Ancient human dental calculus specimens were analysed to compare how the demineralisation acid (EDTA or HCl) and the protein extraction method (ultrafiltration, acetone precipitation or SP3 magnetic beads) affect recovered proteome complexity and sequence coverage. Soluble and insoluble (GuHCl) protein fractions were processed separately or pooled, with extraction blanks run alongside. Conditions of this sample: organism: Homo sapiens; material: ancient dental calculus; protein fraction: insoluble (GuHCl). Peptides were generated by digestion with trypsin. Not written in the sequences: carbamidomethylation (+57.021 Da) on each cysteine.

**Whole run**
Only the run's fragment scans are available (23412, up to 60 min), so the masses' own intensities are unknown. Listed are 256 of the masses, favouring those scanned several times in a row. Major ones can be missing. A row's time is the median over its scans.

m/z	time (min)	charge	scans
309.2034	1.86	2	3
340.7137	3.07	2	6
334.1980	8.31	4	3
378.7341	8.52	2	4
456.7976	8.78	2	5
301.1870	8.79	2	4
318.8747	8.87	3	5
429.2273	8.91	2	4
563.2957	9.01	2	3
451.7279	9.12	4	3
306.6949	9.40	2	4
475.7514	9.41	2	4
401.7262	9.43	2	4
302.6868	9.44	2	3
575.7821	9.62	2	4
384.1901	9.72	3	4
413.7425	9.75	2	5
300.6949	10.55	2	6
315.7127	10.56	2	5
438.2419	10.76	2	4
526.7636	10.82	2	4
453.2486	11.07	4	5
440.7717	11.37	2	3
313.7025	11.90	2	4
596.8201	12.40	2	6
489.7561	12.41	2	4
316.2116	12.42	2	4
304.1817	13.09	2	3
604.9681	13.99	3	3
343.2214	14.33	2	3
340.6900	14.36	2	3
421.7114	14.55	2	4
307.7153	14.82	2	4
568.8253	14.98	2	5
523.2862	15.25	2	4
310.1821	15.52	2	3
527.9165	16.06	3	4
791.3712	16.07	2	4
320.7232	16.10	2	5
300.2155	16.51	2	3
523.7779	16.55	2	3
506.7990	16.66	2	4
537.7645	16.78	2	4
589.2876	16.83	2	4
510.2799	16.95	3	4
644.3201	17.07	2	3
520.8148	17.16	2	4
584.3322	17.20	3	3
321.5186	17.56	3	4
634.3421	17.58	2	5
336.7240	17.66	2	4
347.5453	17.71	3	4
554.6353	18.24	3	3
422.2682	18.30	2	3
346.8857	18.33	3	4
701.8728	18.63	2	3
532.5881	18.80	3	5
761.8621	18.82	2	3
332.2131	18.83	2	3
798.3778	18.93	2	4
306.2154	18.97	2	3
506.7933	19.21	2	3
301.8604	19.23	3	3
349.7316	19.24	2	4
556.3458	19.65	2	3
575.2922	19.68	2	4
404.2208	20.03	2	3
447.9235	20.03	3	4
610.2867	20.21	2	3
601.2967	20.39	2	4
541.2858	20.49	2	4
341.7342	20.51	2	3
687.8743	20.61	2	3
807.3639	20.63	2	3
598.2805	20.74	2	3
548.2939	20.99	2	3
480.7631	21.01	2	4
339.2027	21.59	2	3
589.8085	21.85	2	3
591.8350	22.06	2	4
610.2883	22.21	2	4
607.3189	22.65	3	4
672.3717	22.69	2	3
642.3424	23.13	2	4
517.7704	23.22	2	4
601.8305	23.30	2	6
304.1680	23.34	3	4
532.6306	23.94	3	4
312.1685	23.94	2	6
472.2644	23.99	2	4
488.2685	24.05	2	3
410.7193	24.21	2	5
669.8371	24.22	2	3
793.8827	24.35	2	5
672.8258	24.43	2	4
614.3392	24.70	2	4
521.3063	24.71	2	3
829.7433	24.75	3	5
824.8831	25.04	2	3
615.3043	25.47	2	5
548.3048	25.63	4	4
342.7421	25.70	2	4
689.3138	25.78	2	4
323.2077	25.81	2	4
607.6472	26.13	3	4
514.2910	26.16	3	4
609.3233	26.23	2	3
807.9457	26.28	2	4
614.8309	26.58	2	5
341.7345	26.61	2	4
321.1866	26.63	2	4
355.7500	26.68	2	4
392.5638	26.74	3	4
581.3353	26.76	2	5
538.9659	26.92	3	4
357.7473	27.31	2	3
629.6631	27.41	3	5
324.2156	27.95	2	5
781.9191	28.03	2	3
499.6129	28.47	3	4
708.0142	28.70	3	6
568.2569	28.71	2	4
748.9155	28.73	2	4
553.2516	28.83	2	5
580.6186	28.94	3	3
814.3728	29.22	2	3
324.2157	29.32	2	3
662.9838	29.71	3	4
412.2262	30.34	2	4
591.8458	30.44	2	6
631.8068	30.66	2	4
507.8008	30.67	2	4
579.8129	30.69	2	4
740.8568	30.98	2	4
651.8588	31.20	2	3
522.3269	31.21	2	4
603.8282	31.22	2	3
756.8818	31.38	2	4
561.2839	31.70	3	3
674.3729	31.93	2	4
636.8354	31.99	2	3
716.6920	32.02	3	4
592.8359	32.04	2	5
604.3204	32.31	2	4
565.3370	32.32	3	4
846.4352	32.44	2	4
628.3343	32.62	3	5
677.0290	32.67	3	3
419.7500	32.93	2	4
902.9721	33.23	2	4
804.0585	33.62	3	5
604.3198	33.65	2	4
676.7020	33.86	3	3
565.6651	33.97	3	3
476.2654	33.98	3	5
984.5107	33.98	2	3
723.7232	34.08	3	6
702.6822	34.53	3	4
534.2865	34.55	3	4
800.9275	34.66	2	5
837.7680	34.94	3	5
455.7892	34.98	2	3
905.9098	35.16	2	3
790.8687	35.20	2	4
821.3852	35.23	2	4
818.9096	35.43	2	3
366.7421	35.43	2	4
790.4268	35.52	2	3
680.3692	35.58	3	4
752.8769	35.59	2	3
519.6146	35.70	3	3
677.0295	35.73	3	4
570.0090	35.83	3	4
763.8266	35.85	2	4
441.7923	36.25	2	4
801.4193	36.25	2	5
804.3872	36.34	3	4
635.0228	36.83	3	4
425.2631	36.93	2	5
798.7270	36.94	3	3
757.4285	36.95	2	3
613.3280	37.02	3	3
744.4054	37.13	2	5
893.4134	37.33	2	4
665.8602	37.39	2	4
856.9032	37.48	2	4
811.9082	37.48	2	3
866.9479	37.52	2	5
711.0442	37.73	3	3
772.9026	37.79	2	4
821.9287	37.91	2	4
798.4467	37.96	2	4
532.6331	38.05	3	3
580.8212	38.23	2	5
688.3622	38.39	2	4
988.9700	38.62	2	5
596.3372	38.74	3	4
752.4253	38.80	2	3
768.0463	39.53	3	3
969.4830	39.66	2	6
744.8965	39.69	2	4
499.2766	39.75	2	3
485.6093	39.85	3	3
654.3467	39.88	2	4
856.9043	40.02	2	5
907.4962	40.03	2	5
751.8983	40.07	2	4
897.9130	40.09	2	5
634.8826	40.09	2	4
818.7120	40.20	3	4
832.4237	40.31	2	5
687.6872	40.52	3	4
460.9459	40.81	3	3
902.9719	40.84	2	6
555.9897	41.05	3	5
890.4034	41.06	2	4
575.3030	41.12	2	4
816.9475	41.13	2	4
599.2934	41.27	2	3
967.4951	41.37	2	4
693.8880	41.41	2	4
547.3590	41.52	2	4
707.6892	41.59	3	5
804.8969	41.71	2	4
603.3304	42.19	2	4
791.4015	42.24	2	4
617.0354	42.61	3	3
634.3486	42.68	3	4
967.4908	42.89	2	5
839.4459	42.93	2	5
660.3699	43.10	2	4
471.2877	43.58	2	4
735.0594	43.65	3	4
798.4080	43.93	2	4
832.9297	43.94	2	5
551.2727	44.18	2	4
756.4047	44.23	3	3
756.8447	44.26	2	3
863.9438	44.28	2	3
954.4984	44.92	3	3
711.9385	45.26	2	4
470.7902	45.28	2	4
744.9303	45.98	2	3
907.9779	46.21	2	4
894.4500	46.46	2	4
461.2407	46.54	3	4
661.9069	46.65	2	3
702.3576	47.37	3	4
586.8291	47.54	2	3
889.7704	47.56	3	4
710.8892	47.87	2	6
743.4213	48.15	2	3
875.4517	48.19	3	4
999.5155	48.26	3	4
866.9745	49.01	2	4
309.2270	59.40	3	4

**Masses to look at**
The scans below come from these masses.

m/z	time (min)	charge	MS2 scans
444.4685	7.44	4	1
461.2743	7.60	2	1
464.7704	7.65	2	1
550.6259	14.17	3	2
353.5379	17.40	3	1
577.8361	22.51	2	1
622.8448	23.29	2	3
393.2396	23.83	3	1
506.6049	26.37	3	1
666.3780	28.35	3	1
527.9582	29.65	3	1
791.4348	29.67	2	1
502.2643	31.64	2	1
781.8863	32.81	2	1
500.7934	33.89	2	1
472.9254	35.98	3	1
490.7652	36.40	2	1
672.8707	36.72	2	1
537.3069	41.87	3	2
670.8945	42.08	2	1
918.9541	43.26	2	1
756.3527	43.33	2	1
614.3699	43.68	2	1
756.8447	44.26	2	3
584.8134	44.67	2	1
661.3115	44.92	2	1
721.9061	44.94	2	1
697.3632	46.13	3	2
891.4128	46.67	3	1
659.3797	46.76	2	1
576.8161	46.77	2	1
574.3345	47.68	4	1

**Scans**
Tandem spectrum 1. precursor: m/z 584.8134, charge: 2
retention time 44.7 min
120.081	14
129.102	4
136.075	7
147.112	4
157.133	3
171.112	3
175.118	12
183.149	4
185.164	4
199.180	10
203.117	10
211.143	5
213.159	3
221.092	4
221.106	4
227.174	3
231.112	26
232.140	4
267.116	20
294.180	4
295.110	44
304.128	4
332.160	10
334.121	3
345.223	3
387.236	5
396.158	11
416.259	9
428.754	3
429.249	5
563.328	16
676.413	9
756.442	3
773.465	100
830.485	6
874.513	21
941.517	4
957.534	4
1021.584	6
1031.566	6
What each peak is: [(175.12, "y1 +R"), (232.14, "y2 +G"), (345.22, "y3 +L"), (416.26, "y4 +A"), (563.33, "y5 +F"), (676.41, "y6 +L"), (773.47, "y7 +P"), (387.24, "y7^2"), (874.51, "y8 +T"), (1021.58, "y9 +F"), (295.11, "b2 +M[Oxidation]F"), (396.16, "b3 +T"), (756.44, "y7-17"), (428.75, "y8-18^2"), (429.25, "y8-17^2"), (231.11, "b2-64"), (332.16, "b3-64"), (267.12, "a2"), (171.11, "internal LG"), (183.15, "internal PL-28"), (211.14, "internal PL"), (120.08, "imm F")]
Top hit: M[Oxidation]FTPLFALGR [99%]

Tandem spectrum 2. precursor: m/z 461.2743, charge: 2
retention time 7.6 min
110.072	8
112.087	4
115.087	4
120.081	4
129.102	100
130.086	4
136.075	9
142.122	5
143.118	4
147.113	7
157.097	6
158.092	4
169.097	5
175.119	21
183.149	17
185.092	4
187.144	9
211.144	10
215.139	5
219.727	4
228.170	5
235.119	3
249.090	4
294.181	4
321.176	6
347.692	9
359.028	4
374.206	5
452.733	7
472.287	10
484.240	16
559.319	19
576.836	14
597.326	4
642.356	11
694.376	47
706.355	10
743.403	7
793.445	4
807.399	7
What each peak is: [(147.11, "y1 +K"), (321.18, "y3 +SS"), (484.24, "y4 +Y"), (597.33, "y5 +I"), (694.38, "y6 +P"), (347.69, "y6^2"), (793.45, "y7 +V"), (228.17, "b2 +KV"), (129.10, "y1-18"), (130.09, "y1-17"), (211.14, "b2-17"), (374.21, "internal PIY"), (136.08, "imm Y")]
Top hit: KVPIYSSK [95%]

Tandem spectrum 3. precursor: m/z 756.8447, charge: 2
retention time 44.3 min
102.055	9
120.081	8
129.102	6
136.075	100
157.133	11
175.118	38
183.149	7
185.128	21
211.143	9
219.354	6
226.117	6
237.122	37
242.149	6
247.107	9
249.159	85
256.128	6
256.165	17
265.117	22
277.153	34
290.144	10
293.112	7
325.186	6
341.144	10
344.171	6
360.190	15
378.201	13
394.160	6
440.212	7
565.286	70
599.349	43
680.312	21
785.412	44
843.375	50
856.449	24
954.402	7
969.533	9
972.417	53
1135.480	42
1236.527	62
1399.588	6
What each peak is: [(175.12, "y1 +R"), (565.29, "y4 +GFW"), (680.31, "y5 +N[Deamidated]"), (843.38, "y6 +Y"), (972.42, "y7 +E"), (1135.48, "y8 +Y"), (1236.53, "y9 +T"), (1399.59, "y10 +Y"), (277.15, "b2 +LY"), (378.20, "b3 +T"), (344.17, "y2-17"), (954.40, "y7-18"), (360.19, "b3-18"), (249.16, "a2"), (237.12, "internal YT-28"), (247.11, "internal YT-18"), (265.12, "internal YT"), (293.11, "internal YE"), (394.16, "internal TYE"), (102.06, "imm E"), (120.08, "imm F"), (136.08, "imm Y")]
Top hit: LYTYEYN[Deamidated]GFWR [99%]

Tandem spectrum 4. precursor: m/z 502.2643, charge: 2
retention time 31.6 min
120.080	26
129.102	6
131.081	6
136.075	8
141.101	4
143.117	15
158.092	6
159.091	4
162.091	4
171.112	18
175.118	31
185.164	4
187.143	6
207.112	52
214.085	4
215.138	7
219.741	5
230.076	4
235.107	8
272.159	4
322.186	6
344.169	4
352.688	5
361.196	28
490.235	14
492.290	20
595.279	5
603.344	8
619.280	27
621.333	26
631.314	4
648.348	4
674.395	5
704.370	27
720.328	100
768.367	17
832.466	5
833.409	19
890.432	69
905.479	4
What each peak is: [(175.12, "y1 +R"), (361.20, "y2 +W"), (490.24, "y3 +E"), (619.28, "y4 +E"), (720.33, "y5 +T"), (833.41, "y6 +I"), (890.43, "y7 +G"), (171.11, "b2 +LG"), (158.09, "y1-17"), (344.17, "y2-17"), (143.12, "a2"), (187.14, "internal IT-28"), (215.14, "internal IT"), (272.16, "internal GIT"), (159.09, "imm W")]
Top hit: LGITEEWR [99%]

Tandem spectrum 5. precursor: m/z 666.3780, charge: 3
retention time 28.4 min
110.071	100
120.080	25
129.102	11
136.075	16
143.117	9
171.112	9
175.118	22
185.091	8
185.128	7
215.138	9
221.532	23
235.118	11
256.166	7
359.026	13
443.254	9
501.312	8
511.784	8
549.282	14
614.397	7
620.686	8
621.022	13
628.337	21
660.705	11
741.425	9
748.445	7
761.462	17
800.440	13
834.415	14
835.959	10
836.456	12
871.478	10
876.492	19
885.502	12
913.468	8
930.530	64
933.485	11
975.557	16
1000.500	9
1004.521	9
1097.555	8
What each peak is: [(175.12, "y1 +R"), (501.31, "y4 +LVN"), (614.40, "y5 +L"), (761.46, "y6 +F"), (876.49, "y7 +D"), (975.56, "y8 +V"), (930.53, "y16^2"), (620.69, "y16^3"), (235.12, "b2 +HP"), (885.50, "b8"), (443.25, "b8^2"), (511.78, "b9^2 +H"), (660.71, "p-17^3"), (110.07, "imm H"), (120.08, "imm F"), (621.02, "y16^3 M+1")]
Top hit: HPIRPGVQHVDFLLVNR [99%]

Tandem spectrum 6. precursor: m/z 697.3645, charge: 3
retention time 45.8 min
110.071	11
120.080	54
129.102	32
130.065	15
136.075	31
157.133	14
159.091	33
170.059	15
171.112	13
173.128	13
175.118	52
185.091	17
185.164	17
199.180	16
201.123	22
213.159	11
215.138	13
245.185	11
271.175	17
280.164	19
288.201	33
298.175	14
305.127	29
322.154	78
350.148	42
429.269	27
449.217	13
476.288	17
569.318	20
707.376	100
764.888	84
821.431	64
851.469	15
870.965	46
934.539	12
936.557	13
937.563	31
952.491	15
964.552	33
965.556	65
What each peak is: [(175.12, "y1 +R"), (476.29, "y8^2"), (569.32, "y10^2 +GE"), (707.38, "y12^2 +FE"), (764.89, "y13^2 +D"), (821.43, "y14^2 +L"), (870.97, "y15^2 +V"), (952.49, "y16^2 +Y"), (350.15, "b2 +WY"), (449.22, "b3 +V"), (934.54, "y8-17"), (322.15, "a2"), (185.16, "internal VL-28"), (213.16, "internal VL"), (120.08, "imm F"), (136.08, "imm Y"), (159.09, "imm W")]
Top hit: WYVLDFEGEPLRPLAQ[Deamidated]R [95%]

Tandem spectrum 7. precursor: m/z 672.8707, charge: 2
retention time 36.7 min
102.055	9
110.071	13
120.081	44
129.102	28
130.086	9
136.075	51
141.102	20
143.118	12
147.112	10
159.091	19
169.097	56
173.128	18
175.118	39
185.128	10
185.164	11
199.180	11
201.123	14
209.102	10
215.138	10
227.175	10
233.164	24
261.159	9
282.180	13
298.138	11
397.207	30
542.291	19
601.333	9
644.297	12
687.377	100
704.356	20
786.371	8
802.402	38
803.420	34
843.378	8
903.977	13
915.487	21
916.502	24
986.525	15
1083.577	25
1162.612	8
What each peak is: nothing assigned
Top hit: no reliable match

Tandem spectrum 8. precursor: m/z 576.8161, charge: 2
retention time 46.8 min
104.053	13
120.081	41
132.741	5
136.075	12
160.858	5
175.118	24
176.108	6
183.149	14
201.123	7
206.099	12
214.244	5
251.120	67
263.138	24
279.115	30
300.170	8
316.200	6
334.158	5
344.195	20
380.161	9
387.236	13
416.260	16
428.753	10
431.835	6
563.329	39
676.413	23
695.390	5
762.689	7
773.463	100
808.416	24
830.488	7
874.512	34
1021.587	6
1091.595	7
Against scan 1, the neutral mass is about 15.99 Da lighter. The peaks in common include scan 1's y1, y4, y5, y6, y7, y7^2, y8 and y9. Moved by the same mass: scan 1's b2 to 279.12, b3 to 380.16.
What each peak is: [(175.12, "y1 +R"), (416.26, "y4 +ALG"), (563.33, "y5 +F"), (676.41, "y6 +L"), (773.46, "y7 +P"), (387.24, "y7^2"), (874.51, "y8 +T"), (1021.59, "y9 +F"), (279.12, "b2 +MF"), (380.16, "b3 +T"), (428.75, "y8-18^2"), (251.12, "a2"), (104.05, "imm M"), (120.08, "imm F")]
Top hit: MFTPLFALGR [99%]

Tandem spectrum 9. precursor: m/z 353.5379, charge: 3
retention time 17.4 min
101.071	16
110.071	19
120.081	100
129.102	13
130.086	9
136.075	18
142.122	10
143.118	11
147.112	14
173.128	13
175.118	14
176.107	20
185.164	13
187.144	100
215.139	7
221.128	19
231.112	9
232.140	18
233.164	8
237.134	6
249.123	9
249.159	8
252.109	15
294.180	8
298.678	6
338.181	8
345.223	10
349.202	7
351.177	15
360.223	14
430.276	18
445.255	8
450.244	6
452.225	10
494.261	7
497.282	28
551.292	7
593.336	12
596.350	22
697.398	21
What each peak is: [(147.11, "y1 +K"), (360.22, "y3 +NV"), (497.28, "y4 +H"), (596.35, "y5 +V"), (298.68, "y5^2"), (697.40, "y6 +T"), (349.20, "y6^2"), (215.14, "b2 +TI"), (129.10, "y1-18"), (130.09, "y1-17"), (187.14, "a2"), (221.13, "internal FT-28"), (231.11, "internal FT-18"), (237.13, "internal VH"), (249.12, "internal FT"), (252.11, "internal HN"), (338.18, "internal TVH"), (351.18, "internal VHN"), (450.24, "internal VHNV"), (452.23, "internal TVHN"), (110.07, "imm H"), (120.08, "imm F")]
Top hit: TIFTVHNVK [99%]

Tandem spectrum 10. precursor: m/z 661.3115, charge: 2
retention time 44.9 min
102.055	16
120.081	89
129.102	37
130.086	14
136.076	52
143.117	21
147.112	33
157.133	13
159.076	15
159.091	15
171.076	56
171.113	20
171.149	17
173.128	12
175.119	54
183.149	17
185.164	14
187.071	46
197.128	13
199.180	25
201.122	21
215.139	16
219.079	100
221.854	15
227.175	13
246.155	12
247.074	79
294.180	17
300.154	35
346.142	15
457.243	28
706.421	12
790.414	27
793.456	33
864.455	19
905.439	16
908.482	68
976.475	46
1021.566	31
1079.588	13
What each peak is: [(147.11, "y1 +K"), (294.18, "y2 +F"), (457.24, "y3 +Y"), (790.41, "y6 +YGI"), (905.44, "y7 +D"), (976.48, "y8 +A"), (247.07, "b2 +DM"), (346.14, "b3 +V"), (129.10, "y1-18"), (130.09, "y1-17"), (219.08, "a2"), (143.12, "internal VA-28"), (159.08, "internal AD-28"), (171.11, "internal VA"), (187.07, "internal AD"), (120.08, "imm F"), (136.08, "imm Y")]
Top hit: DMVADYGIYFK [98%]

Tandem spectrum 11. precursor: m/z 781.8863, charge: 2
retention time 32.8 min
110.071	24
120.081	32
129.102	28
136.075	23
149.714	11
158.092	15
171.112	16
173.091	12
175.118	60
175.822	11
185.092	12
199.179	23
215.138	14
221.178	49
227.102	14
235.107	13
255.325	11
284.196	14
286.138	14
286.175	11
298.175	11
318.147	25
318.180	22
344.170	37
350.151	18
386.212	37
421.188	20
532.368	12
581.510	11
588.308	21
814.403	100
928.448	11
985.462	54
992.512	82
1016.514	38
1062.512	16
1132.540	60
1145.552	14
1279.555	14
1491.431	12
What each peak is: [(175.12, "y1 +R"), (386.21, "y4 +PGG"), (588.31, "y6 +TT"), (814.40, "y8 +PE"), (928.45, "y9 +N"), (985.46, "y10 +G"), (1132.54, "y11 +F"), (171.11, "b2 +IG"), (284.20, "b3 +I"), (158.09, "y1-17"), (227.10, "internal PE"), (318.15, "internal GIM[Oxidation]"), (120.08, "imm F")]
Top hit: IGIM[Oxidation]FGNPETTPGGR [99%]

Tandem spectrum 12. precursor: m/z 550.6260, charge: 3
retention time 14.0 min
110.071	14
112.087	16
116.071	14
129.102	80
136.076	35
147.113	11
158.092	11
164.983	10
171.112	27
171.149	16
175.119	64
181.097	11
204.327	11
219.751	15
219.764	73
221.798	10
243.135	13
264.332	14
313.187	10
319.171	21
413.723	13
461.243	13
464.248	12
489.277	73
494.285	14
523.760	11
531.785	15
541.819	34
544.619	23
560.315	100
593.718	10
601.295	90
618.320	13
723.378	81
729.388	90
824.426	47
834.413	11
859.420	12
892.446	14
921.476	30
What each peak is: [(175.12, "y1 +R"), (319.17, "y3 +GS"), (489.28, "y5 +GL"), (560.32, "y6 +A"), (723.38, "y7 +Y"), (824.43, "y8 +T"), (921.48, "y9 +P"), (461.24, "y9^2"), (601.30, "b5"), (729.39, "b6 +K"), (413.72, "b7^2 +P"), (464.25, "b8^2 +T"), (158.09, "y1-17"), (544.62, "p-18^3"), (171.11, "internal GL"), (112.09, "imm R-17"), (136.08, "imm Y")]
Top hit: LRESDKPTYAGLGSR [99%]

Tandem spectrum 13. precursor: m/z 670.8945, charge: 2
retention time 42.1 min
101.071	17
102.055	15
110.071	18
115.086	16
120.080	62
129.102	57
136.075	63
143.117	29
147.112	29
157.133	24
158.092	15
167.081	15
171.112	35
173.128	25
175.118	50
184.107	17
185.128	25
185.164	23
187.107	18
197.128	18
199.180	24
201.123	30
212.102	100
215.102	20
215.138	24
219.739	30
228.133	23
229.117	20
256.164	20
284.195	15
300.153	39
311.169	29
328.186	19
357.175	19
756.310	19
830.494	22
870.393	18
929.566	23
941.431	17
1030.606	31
What each peak is: [(147.11, "y1 +K"), (830.49, "y8"), (929.57, "y9 +V"), (1030.61, "y10 +T"), (212.10, "b2 +PN"), (311.17, "b3 +V"), (129.10, "y1-18"), (184.11, "a2"), (256.16, "internal AAL"), (357.18, "internal DVAA")]
Top hit: PNVTVDVAALTLK [80%]; else another sequence or form [20%]

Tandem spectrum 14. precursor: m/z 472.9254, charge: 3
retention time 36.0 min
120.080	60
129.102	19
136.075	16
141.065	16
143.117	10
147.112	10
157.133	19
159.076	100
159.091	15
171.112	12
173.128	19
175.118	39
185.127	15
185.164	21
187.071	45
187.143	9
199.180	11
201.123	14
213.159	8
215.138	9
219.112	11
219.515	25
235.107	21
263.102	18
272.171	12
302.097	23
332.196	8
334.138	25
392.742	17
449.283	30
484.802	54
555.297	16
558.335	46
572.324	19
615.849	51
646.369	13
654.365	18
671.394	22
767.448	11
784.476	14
What each peak is: [(175.12, "y1 +R"), (272.17, "y2 +P"), (572.32, "y5 +GSR"), (671.39, "y6 +V"), (784.48, "y7 +L"), (392.74, "y7^2"), (449.28, "y8^2 +L"), (484.80, "y9^2 +A"), (558.34, "y10^2 +F"), (615.85, "y11^2 +D"), (187.07, "b2 +DA"), (302.10, "b3 +D"), (555.30, "y5-17"), (654.37, "y6-17"), (767.45, "y7-17"), (159.08, "a2"), (157.13, "internal AL-28"), (185.13, "internal AL"), (185.16, "internal LV-28"), (213.16, "internal LV"), (219.11, "internal FA"), (235.11, "internal DF-28"), (263.10, "internal DF"), (332.20, "internal FAL"), (334.14, "internal ADF"), (120.08, "imm F")]
Top hit: DADFALLVGSRPR [99%]

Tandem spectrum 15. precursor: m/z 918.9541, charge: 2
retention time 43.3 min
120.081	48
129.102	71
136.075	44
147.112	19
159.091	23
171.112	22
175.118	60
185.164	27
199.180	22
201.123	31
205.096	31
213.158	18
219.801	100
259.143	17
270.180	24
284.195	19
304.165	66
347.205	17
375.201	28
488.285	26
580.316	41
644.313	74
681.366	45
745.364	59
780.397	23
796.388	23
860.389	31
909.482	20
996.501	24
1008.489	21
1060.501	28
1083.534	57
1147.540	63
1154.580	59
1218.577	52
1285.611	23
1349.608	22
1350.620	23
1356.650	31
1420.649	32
What each peak is: [(175.12, "y1 +R"), (644.31, "y6"), (745.36, "y7 +T"), (860.39, "y8 +D"), (1060.50, "y10 +SL"), (1147.54, "y11 +S"), (1218.58, "y12 +A"), (1349.61, "y13 +M"), (1420.65, "y14 +A"), (205.10, "b2 +FG"), (304.17, "b3 +V"), (488.29, "b5 +IA"), (580.32, "y6-64"), (681.37, "y7-64"), (796.39, "y8-64"), (996.50, "y10-64"), (1083.53, "y11-64"), (1154.58, "y12-64"), (1285.61, "y13-64"), (1356.65, "y14-64"), (185.16, "internal VI-28"), (201.12, "internal SL"), (213.16, "internal VI"), (270.18, "internal GVI"), (284.20, "internal VIA"), (120.08, "imm F"), (1350.62, "y13 M+1")]
Top hit: FGVIAMASSLDTPGPM[Oxidation]AR [95%]

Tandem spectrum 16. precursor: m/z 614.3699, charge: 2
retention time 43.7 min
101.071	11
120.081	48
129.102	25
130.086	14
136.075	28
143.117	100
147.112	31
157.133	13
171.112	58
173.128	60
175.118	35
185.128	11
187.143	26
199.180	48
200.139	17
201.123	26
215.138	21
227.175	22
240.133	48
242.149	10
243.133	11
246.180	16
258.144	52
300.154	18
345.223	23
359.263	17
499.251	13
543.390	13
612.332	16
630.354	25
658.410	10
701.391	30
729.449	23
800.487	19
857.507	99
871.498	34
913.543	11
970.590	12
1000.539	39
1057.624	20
What each peak is: nothing assigned
Top hit: unassigned

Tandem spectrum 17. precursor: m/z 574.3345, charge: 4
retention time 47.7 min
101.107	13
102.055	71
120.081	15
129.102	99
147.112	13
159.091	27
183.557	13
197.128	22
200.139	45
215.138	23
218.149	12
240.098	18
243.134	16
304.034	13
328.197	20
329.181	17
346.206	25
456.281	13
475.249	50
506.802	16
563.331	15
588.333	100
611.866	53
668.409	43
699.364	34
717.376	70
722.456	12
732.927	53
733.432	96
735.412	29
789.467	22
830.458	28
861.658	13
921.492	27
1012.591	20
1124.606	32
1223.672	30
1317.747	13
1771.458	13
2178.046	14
What each peak is: [(147.11, "y1 +K"), (218.15, "y2 +A"), (346.21, "y3 +Q"), (475.25, "y4 +E"), (588.33, "y5 +I"), (717.38, "y6 +E"), (830.46, "y7 +I"), (456.28, "b4"), (1012.59, "b8"), (506.80, "b8^2"), (611.87, "b10^2 +PL"), (668.41, "b11^2 +L"), (732.93, "b12^2 +E"), (789.47, "b13^2 +I"), (129.10, "y1-18"), (200.14, "y2-18"), (328.20, "y3-18"), (329.18, "y3-17"), (699.36, "y6-18"), (101.11, "a1"), (215.14, "internal LE-28"), (243.13, "internal LE"), (102.06, "imm E"), (159.09, "imm W")]
Top hit: KLVDTWLRPLLEIEIEQAK [99%]

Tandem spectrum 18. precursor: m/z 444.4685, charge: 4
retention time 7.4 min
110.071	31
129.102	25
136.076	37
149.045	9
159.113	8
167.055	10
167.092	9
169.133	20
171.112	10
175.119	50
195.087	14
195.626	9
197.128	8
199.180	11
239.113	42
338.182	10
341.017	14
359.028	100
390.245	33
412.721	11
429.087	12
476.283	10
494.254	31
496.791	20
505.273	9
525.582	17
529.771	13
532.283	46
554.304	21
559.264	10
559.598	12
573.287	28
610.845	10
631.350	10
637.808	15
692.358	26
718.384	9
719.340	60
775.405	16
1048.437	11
What each peak is: [(175.12, "y1 +R"), (390.25, "y3 +SK"), (195.63, "y3^2"), (505.27, "y4 +D"), (412.72, "y6^2 +YR"), (494.25, "y7^2 +Y"), (529.77, "y8^2 +A"), (573.29, "y9^2 +S"), (637.81, "y10^2 +E"), (719.34, "y11^2 +Y"), (525.58, "y12^3 +H"), (559.26, "y13^3 +T"), (338.18, "b3 +VTH"), (239.11, "internal TH"), (110.07, "imm H"), (136.08, "imm Y"), (559.60, "y13^3 M+1")]
Top hit: VTHYESAYYRDSKR [99%]

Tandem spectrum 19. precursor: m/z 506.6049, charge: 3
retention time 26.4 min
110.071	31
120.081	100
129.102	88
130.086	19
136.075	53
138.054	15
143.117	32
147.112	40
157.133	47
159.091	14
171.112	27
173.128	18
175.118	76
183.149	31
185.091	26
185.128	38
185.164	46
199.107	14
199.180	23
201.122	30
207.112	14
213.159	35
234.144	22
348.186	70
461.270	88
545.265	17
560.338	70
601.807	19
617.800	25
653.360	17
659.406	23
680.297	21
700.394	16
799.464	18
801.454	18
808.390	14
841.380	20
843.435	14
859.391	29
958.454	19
What each peak is: [(147.11, "y1 +K"), (234.14, "y2 +S"), (348.19, "y4 +GG"), (461.27, "y5 +L"), (560.34, "y6 +V"), (659.41, "y7 +V"), (653.36, "y12^2"), (859.39, "b7"), (958.45, "b8 +V"), (129.10, "y1-18"), (130.09, "y1-17"), (841.38, "b7-18"), (185.09, "a2"), (136.08, "imm Y")]
Top hit: DPERPYTVVLGGSK [99%]

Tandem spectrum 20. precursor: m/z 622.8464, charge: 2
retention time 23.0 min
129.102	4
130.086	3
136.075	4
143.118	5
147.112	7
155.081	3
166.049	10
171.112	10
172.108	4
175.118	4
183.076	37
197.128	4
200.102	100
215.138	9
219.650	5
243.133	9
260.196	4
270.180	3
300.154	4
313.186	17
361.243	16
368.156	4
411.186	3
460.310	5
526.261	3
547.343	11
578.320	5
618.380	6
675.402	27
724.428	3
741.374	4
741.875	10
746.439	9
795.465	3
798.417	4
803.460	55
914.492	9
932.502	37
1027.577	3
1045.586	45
What each peak is: [(147.11, "y1 +K"), (260.20, "y2 +L"), (547.34, "y5 +TVS"), (618.38, "y6 +A"), (675.40, "y7 +G"), (746.44, "y8 +A"), (803.46, "y9 +G"), (932.50, "y10 +E"), (1045.59, "y11 +L"), (200.10, "b2 +AQ"), (313.19, "b3 +L"), (129.10, "y1-18"), (130.09, "y1-17"), (914.49, "y10-18"), (1027.58, "y11-18"), (578.32, "y12-18^2"), (183.08, "b2-17"), (172.11, "a2"), (215.14, "internal LE-28"), (243.13, "internal LE"), (300.15, "internal LEG")]
Top hit: AQLEGAGATVSLK [99%]

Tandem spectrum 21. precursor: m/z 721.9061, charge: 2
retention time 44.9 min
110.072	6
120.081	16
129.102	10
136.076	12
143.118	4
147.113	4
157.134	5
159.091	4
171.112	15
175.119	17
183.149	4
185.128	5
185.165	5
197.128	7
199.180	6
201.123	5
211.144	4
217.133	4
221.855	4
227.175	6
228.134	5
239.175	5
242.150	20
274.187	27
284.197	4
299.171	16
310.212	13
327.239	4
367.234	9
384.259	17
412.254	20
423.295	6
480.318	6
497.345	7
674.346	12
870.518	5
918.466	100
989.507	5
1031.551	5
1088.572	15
What each peak is: [(175.12, "y1 +R"), (274.19, "y2 +V"), (674.35, "y6"), (918.47, "y8 +PF"), (1031.55, "y9 +L"), (1088.57, "y10 +G"), (171.11, "b2 +LG"), (242.15, "b3 +A"), (412.25, "b5 +LG"), (143.12, "a2"), (384.26, "a5"), (157.13, "internal AL-28"), (183.15, "internal LP-28"), (185.13, "internal AL"), (211.14, "internal LP"), (284.20, "internal LGL"), (299.17, "internal GALG"), (120.08, "imm F")]
Top hit: LGALGLPFPSTDVR [99%]

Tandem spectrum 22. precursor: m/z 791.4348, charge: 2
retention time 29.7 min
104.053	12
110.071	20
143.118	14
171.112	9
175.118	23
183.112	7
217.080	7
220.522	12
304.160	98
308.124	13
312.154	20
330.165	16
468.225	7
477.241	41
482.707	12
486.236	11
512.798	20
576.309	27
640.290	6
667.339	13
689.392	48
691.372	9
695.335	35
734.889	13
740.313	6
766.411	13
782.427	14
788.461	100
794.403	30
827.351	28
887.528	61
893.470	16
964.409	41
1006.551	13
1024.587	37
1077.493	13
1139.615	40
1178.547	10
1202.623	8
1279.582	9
What each peak is: [(175.12, "y1 +R"), (477.24, "y5"), (576.31, "y6 +V"), (689.39, "y7 +L"), (788.46, "y8 +V"), (887.53, "y9 +V"), (1024.59, "y10 +H"), (512.80, "y10^2"), (1139.62, "y11 +D"), (691.37, "y13^2 +EI"), (734.89, "y14^2 +S"), (330.17, "b3 +LSE"), (695.34, "b6 +IDH"), (794.40, "b7 +V"), (893.47, "b8 +V"), (1006.55, "b9 +L"), (183.11, "b2-18"), (312.15, "b3-18"), (667.34, "a6"), (766.41, "a7"), (782.43, "p-18^2"), (217.08, "internal SE"), (110.07, "imm H")]
Top hit: LSEIDHVVLVGGSTR [99%]

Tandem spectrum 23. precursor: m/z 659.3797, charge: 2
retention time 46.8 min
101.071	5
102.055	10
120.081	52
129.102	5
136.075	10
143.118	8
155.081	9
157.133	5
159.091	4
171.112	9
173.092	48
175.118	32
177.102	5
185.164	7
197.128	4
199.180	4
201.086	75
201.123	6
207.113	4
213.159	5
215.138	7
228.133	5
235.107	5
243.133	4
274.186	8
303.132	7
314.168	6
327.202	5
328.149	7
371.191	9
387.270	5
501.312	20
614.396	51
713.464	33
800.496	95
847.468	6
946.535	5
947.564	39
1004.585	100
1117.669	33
What each peak is: [(175.12, "y1 +R"), (274.19, "y2 +V"), (387.27, "y3 +L"), (501.31, "y4 +N"), (614.40, "y5 +I"), (713.46, "y6 +V"), (800.50, "y7 +S"), (947.56, "y8 +F"), (1004.59, "y9 +G"), (1117.67, "y10 +L"), (201.09, "b2 +AE"), (314.17, "b3 +L"), (371.19, "b4 +G"), (173.09, "a2"), (143.12, "internal LG-28"), (171.11, "internal LG"), (185.16, "internal VI-28"), (207.11, "internal FS-28"), (213.16, "internal VI"), (215.14, "internal EL-28"), (228.13, "internal IN"), (235.11, "internal FS"), (243.13, "internal EL"), (327.20, "internal VIN"), (102.06, "imm E"), (120.08, "imm F")]
Top hit: AELGFSVINLVR [99%]

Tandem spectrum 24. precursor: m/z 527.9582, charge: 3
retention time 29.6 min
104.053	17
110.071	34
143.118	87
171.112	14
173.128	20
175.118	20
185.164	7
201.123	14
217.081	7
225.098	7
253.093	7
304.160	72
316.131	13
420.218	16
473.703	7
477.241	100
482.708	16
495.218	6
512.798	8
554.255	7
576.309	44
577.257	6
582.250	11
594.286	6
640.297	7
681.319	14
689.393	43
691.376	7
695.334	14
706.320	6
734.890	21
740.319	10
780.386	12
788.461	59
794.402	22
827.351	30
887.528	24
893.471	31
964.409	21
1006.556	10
Same neutral mass as scan 22, at another charge and at about the same time. Recurring here: scan 22's y5, y6, y7, y8, y9, y10^2, y13^2 and y14^2.
What each peak is: [(175.12, "y1 +R"), (420.22, "y4 +GST"), (477.24, "y5 +G"), (576.31, "y6 +V"), (689.39, "y7 +L"), (788.46, "y8 +V"), (887.53, "y9 +V"), (512.80, "y10^2 +H"), (691.38, "y13^2 +EID"), (734.89, "y14^2 +S"), (201.12, "b2 +LS"), (695.33, "b6"), (794.40, "b7 +V"), (893.47, "b8 +V"), (1006.56, "b9 +L"), (173.13, "a2"), (217.08, "internal SE"), (225.10, "internal DH-28"), (253.09, "internal DH"), (495.22, "internal EIDH"), (110.07, "imm H")]
Top hit: LSEIDHVVLVGGSTR [99%]

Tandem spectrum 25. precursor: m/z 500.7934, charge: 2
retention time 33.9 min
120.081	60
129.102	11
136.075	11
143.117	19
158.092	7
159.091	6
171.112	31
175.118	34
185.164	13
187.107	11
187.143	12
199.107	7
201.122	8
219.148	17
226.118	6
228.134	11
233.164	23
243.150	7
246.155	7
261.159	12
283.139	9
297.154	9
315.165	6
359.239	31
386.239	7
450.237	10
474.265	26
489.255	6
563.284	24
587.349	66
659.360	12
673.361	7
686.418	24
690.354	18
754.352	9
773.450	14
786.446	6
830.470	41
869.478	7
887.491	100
What each peak is: [(175.12, "y1 +R"), (246.16, "y2 +A"), (359.24, "y3 +L"), (474.27, "y4 +D"), (587.35, "y5 +L"), (686.42, "y6 +V"), (773.45, "y7 +S"), (830.47, "y8 +G"), (887.49, "y9 +G"), (171.11, "b2 +LG"), (228.13, "b3 +G"), (315.17, "b4 +S"), (158.09, "y1-17"), (869.48, "y9-18"), (297.15, "b4-18"), (143.12, "a2"), (187.11, "internal SV")]
Top hit: LGGSVLDLAR [99%]

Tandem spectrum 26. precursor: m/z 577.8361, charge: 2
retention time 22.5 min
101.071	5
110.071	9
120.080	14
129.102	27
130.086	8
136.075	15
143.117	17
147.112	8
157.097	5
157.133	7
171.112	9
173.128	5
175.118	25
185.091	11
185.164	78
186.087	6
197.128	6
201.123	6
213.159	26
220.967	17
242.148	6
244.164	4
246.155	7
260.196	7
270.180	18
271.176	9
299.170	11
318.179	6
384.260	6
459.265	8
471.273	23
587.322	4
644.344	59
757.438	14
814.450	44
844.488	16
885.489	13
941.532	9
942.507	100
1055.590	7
What each peak is: [(147.11, "y1 +K"), (244.16, "y2 +P"), (587.32, "y5 +VM[Oxidation]P"), (644.34, "y6 +G"), (757.44, "y7 +L"), (942.51, "y9 +QG"), (213.16, "b2 +IV"), (814.45, "b8"), (129.10, "y1-18"), (130.09, "y1-17"), (185.16, "a2"), (143.12, "internal GL-28"), (157.10, "internal GV"), (171.11, "internal GL"), (186.09, "internal QG"), (270.18, "internal LGV"), (299.17, "internal QGL"), (101.07, "imm Q")]
Top hit: IVQGLGVM[Oxidation]PPK [99%]

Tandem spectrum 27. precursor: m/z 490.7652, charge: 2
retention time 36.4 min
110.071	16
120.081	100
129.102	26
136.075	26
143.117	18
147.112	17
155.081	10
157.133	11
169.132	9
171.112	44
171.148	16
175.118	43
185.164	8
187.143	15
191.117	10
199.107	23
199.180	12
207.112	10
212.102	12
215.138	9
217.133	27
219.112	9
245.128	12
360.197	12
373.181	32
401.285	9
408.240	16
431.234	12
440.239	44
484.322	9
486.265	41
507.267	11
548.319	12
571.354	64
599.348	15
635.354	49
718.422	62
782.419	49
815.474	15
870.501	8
What each peak is: [(175.12, "y1 +R"), (401.29, "y3 +LL"), (548.32, "y4 +M[Oxidation]"), (635.35, "y5 +S"), (782.42, "y6 +F"), (440.24, "y7^2 +P"), (199.11, "b2 +TP"), (484.32, "y4-64"), (571.35, "y5-64"), (718.42, "y6-64"), (815.47, "y7-64"), (408.24, "y7-64^2"), (431.23, "y7-18^2"), (171.11, "a2"), (217.13, "internal PF-28"), (245.13, "internal PF"), (120.08, "imm F")]
Top hit: TPFSM[Oxidation]LLR [99%]

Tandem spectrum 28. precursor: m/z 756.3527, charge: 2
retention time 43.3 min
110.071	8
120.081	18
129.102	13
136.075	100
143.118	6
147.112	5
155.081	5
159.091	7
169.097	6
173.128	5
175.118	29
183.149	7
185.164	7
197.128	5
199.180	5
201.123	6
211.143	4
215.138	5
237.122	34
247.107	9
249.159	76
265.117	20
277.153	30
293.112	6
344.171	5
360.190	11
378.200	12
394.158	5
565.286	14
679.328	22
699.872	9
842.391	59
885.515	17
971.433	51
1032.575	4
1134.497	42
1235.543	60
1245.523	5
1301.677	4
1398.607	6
Relative to scan 3, this peptide measures about 0.98 Da lighter. The peaks in common include scan 3's b2, b3, y1 and y4. Moved by the same mass: scan 3's y5 to 679.33, y6 to 842.39, y7 to 971.43, y8 to 1134.50, y9 to 1235.54.
What each peak is: [(175.12, "y1 +R"), (565.29, "y4 +GFW"), (679.33, "y5 +N"), (842.39, "y6 +Y"), (971.43, "y7 +E"), (1134.50, "y8 +Y"), (1235.54, "y9 +T"), (1398.61, "y10 +Y"), (277.15, "b2 +LY"), (378.20, "b3 +T"), (344.17, "y2-17"), (360.19, "b3-18"), (249.16, "a2"), (237.12, "internal YT-28"), (247.11, "internal YT-18"), (265.12, "internal YT"), (293.11, "internal YE"), (394.16, "internal TYE"), (120.08, "imm F"), (136.08, "imm Y"), (159.09, "imm W")]
Top hit: LYTYEYNGFWR [99%]

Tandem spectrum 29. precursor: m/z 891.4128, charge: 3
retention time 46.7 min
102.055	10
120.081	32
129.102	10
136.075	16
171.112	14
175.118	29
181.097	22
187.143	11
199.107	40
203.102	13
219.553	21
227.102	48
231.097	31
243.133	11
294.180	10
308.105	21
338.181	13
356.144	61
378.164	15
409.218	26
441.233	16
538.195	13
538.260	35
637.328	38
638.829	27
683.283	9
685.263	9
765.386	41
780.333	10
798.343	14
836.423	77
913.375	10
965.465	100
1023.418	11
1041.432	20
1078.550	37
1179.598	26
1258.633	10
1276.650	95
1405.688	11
What each peak is: [(175.12, "y1 +R"), (338.18, "y2 +Y"), (409.22, "y3 +A"), (538.26, "y4 +E"), (637.33, "y5 +V"), (765.39, "y6 +Q"), (836.42, "y7 +A"), (965.47, "y8 +E"), (1078.55, "y9 +I"), (1179.60, "y10 +T"), (1276.65, "y11 +P"), (638.83, "y11^2"), (1405.69, "y12 +E"), (231.10, "b2 +TE"), (378.16, "b3 +F"), (538.20, "b4 +C"), (685.26, "b5 +F"), (798.34, "b6 +L"), (913.38, "b7 +D"), (1041.43, "b8 +Q"), (1258.63, "y11-18"), (780.33, "b6-18"), (1023.42, "b8-18"), (203.10, "a2"), (171.11, "internal PT-28"), (181.10, "internal PT-18"), (199.11, "internal PT"), (227.10, "internal PE"), (243.13, "internal IE"), (308.11, "internal FC"), (356.14, "internal PEE"), (441.23, "internal EPTI"), (102.06, "imm E"), (120.08, "imm F"), (136.08, "imm Y")]
Top hit: TEFCFLDQPEEPTIEAQVEAYR [99%]

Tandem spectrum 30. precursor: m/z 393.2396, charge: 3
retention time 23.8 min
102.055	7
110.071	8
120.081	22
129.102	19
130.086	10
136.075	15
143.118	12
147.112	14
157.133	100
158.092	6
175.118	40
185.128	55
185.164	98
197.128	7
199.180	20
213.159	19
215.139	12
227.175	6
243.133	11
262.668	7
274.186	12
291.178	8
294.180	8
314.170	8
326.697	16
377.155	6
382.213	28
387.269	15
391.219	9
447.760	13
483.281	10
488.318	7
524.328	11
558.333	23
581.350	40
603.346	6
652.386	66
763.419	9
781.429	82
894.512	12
What each peak is: nothing assigned
Top hit: no peptide assigned

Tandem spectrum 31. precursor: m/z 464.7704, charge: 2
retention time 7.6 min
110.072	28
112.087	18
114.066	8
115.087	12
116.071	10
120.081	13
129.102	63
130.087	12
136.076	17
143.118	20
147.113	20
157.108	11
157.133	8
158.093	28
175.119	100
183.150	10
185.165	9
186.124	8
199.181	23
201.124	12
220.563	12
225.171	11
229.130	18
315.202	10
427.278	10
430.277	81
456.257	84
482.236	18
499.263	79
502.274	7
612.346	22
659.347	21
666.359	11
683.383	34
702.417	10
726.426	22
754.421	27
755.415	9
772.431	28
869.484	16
What each peak is: [(175.12, "y1 +R"), (430.28, "y4 +LAA"), (659.35, "y6 +ND"), (772.43, "y7 +I"), (499.26, "b4"), (612.35, "b5 +L"), (683.38, "b6 +A"), (754.42, "b7 +A"), (157.11, "y1-18"), (158.09, "y1-17"), (229.13, "y2-17"), (482.24, "b4-17"), (666.36, "b6-17"), (726.43, "a7"), (456.26, "p-17^2"), (112.09, "imm R-17")]
Top hit: RINDLAAR [99%]

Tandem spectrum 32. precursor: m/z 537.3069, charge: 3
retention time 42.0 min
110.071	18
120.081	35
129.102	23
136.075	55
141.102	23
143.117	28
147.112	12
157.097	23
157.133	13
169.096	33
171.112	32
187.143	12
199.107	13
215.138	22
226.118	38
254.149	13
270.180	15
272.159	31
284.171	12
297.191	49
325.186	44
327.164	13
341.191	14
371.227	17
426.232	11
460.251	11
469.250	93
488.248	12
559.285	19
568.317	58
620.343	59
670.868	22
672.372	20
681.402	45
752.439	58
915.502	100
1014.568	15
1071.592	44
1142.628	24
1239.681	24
What each peak is: [(147.11, "y1 +K"), (284.17, "y2 +H"), (341.19, "y3 +G"), (469.25, "y5 +GA"), (568.32, "y6 +V"), (681.40, "y7 +L"), (752.44, "y8 +A"), (915.50, "y9 +Y"), (1014.57, "y10 +V"), (1071.59, "y11 +G"), (1142.63, "y12 +A"), (1239.68, "y13 +P"), (620.34, "y13^2"), (670.87, "y14^2 +T"), (157.10, "b2 +VG"), (270.18, "b3 +I"), (371.23, "b4 +T"), (129.10, "a2"), (141.10, "internal PA-28"), (143.12, "internal GI-28"), (169.10, "internal PA"), (171.11, "internal GI"), (187.14, "internal IT-28"), (199.11, "internal TP"), (215.14, "internal IT"), (226.12, "internal PAG"), (254.15, "internal GIT-18"), (272.16, "internal GIT"), (325.19, "internal PAGV"), (327.16, "internal TPAG"), (488.25, "internal PAGVY"), (559.29, "internal PAGVYA"), (110.07, "imm H"), (136.08, "imm Y")]
Top hit: VGITPAGVYALVGAGHK [99%]

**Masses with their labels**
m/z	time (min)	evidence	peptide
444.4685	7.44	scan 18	VTHYESAYYRDSKR
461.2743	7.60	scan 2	KVPIYSSK
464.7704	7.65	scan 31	RINDLAAR
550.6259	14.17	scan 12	LRESDKPTYAGLGSR
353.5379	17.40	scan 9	TIFTVHNVK
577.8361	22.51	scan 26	IVQGLGVM[Oxidation]PPK
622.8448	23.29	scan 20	AQLEGAGATVSLK
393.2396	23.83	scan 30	unknown
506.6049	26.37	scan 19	DPERPYTVVLGGSK
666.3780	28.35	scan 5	HPIRPGVQHVDFLLVNR
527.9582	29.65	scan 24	LSEIDHVVLVGGSTR
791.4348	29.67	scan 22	LSEIDHVVLVGGSTR
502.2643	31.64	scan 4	LGITEEWR
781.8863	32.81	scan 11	IGIM[Oxidation]FGNPETTPGGR
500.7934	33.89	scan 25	LGGSVLDLAR
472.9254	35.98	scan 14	DADFALLVGSRPR
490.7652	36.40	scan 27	TPFSM[Oxidation]LLR
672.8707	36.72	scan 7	unknown
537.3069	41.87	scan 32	VGITPAGVYALVGAGHK
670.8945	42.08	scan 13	PNVTVDVAALTLK (uncertain)
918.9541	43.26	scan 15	FGVIAMASSLDTPGPM[Oxidation]AR
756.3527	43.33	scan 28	LYTYEYNGFWR
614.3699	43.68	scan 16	unknown
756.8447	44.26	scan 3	LYTYEYN[Deamidated]GFWR
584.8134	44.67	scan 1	M[Oxidation]FTPLFALGR
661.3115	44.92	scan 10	DMVADYGIYFK
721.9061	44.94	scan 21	LGALGLPFPSTDVR
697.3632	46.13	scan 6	WYVLDFEGEPLRPLAQ[Deamidated]R
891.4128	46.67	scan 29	TEFCFLDQPEEPTIEAQVEAYR
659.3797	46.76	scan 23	AELGFSVINLVR
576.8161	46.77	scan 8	MFTPLFALGR
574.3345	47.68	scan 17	KLVDTWLRPLLEIEIEQAK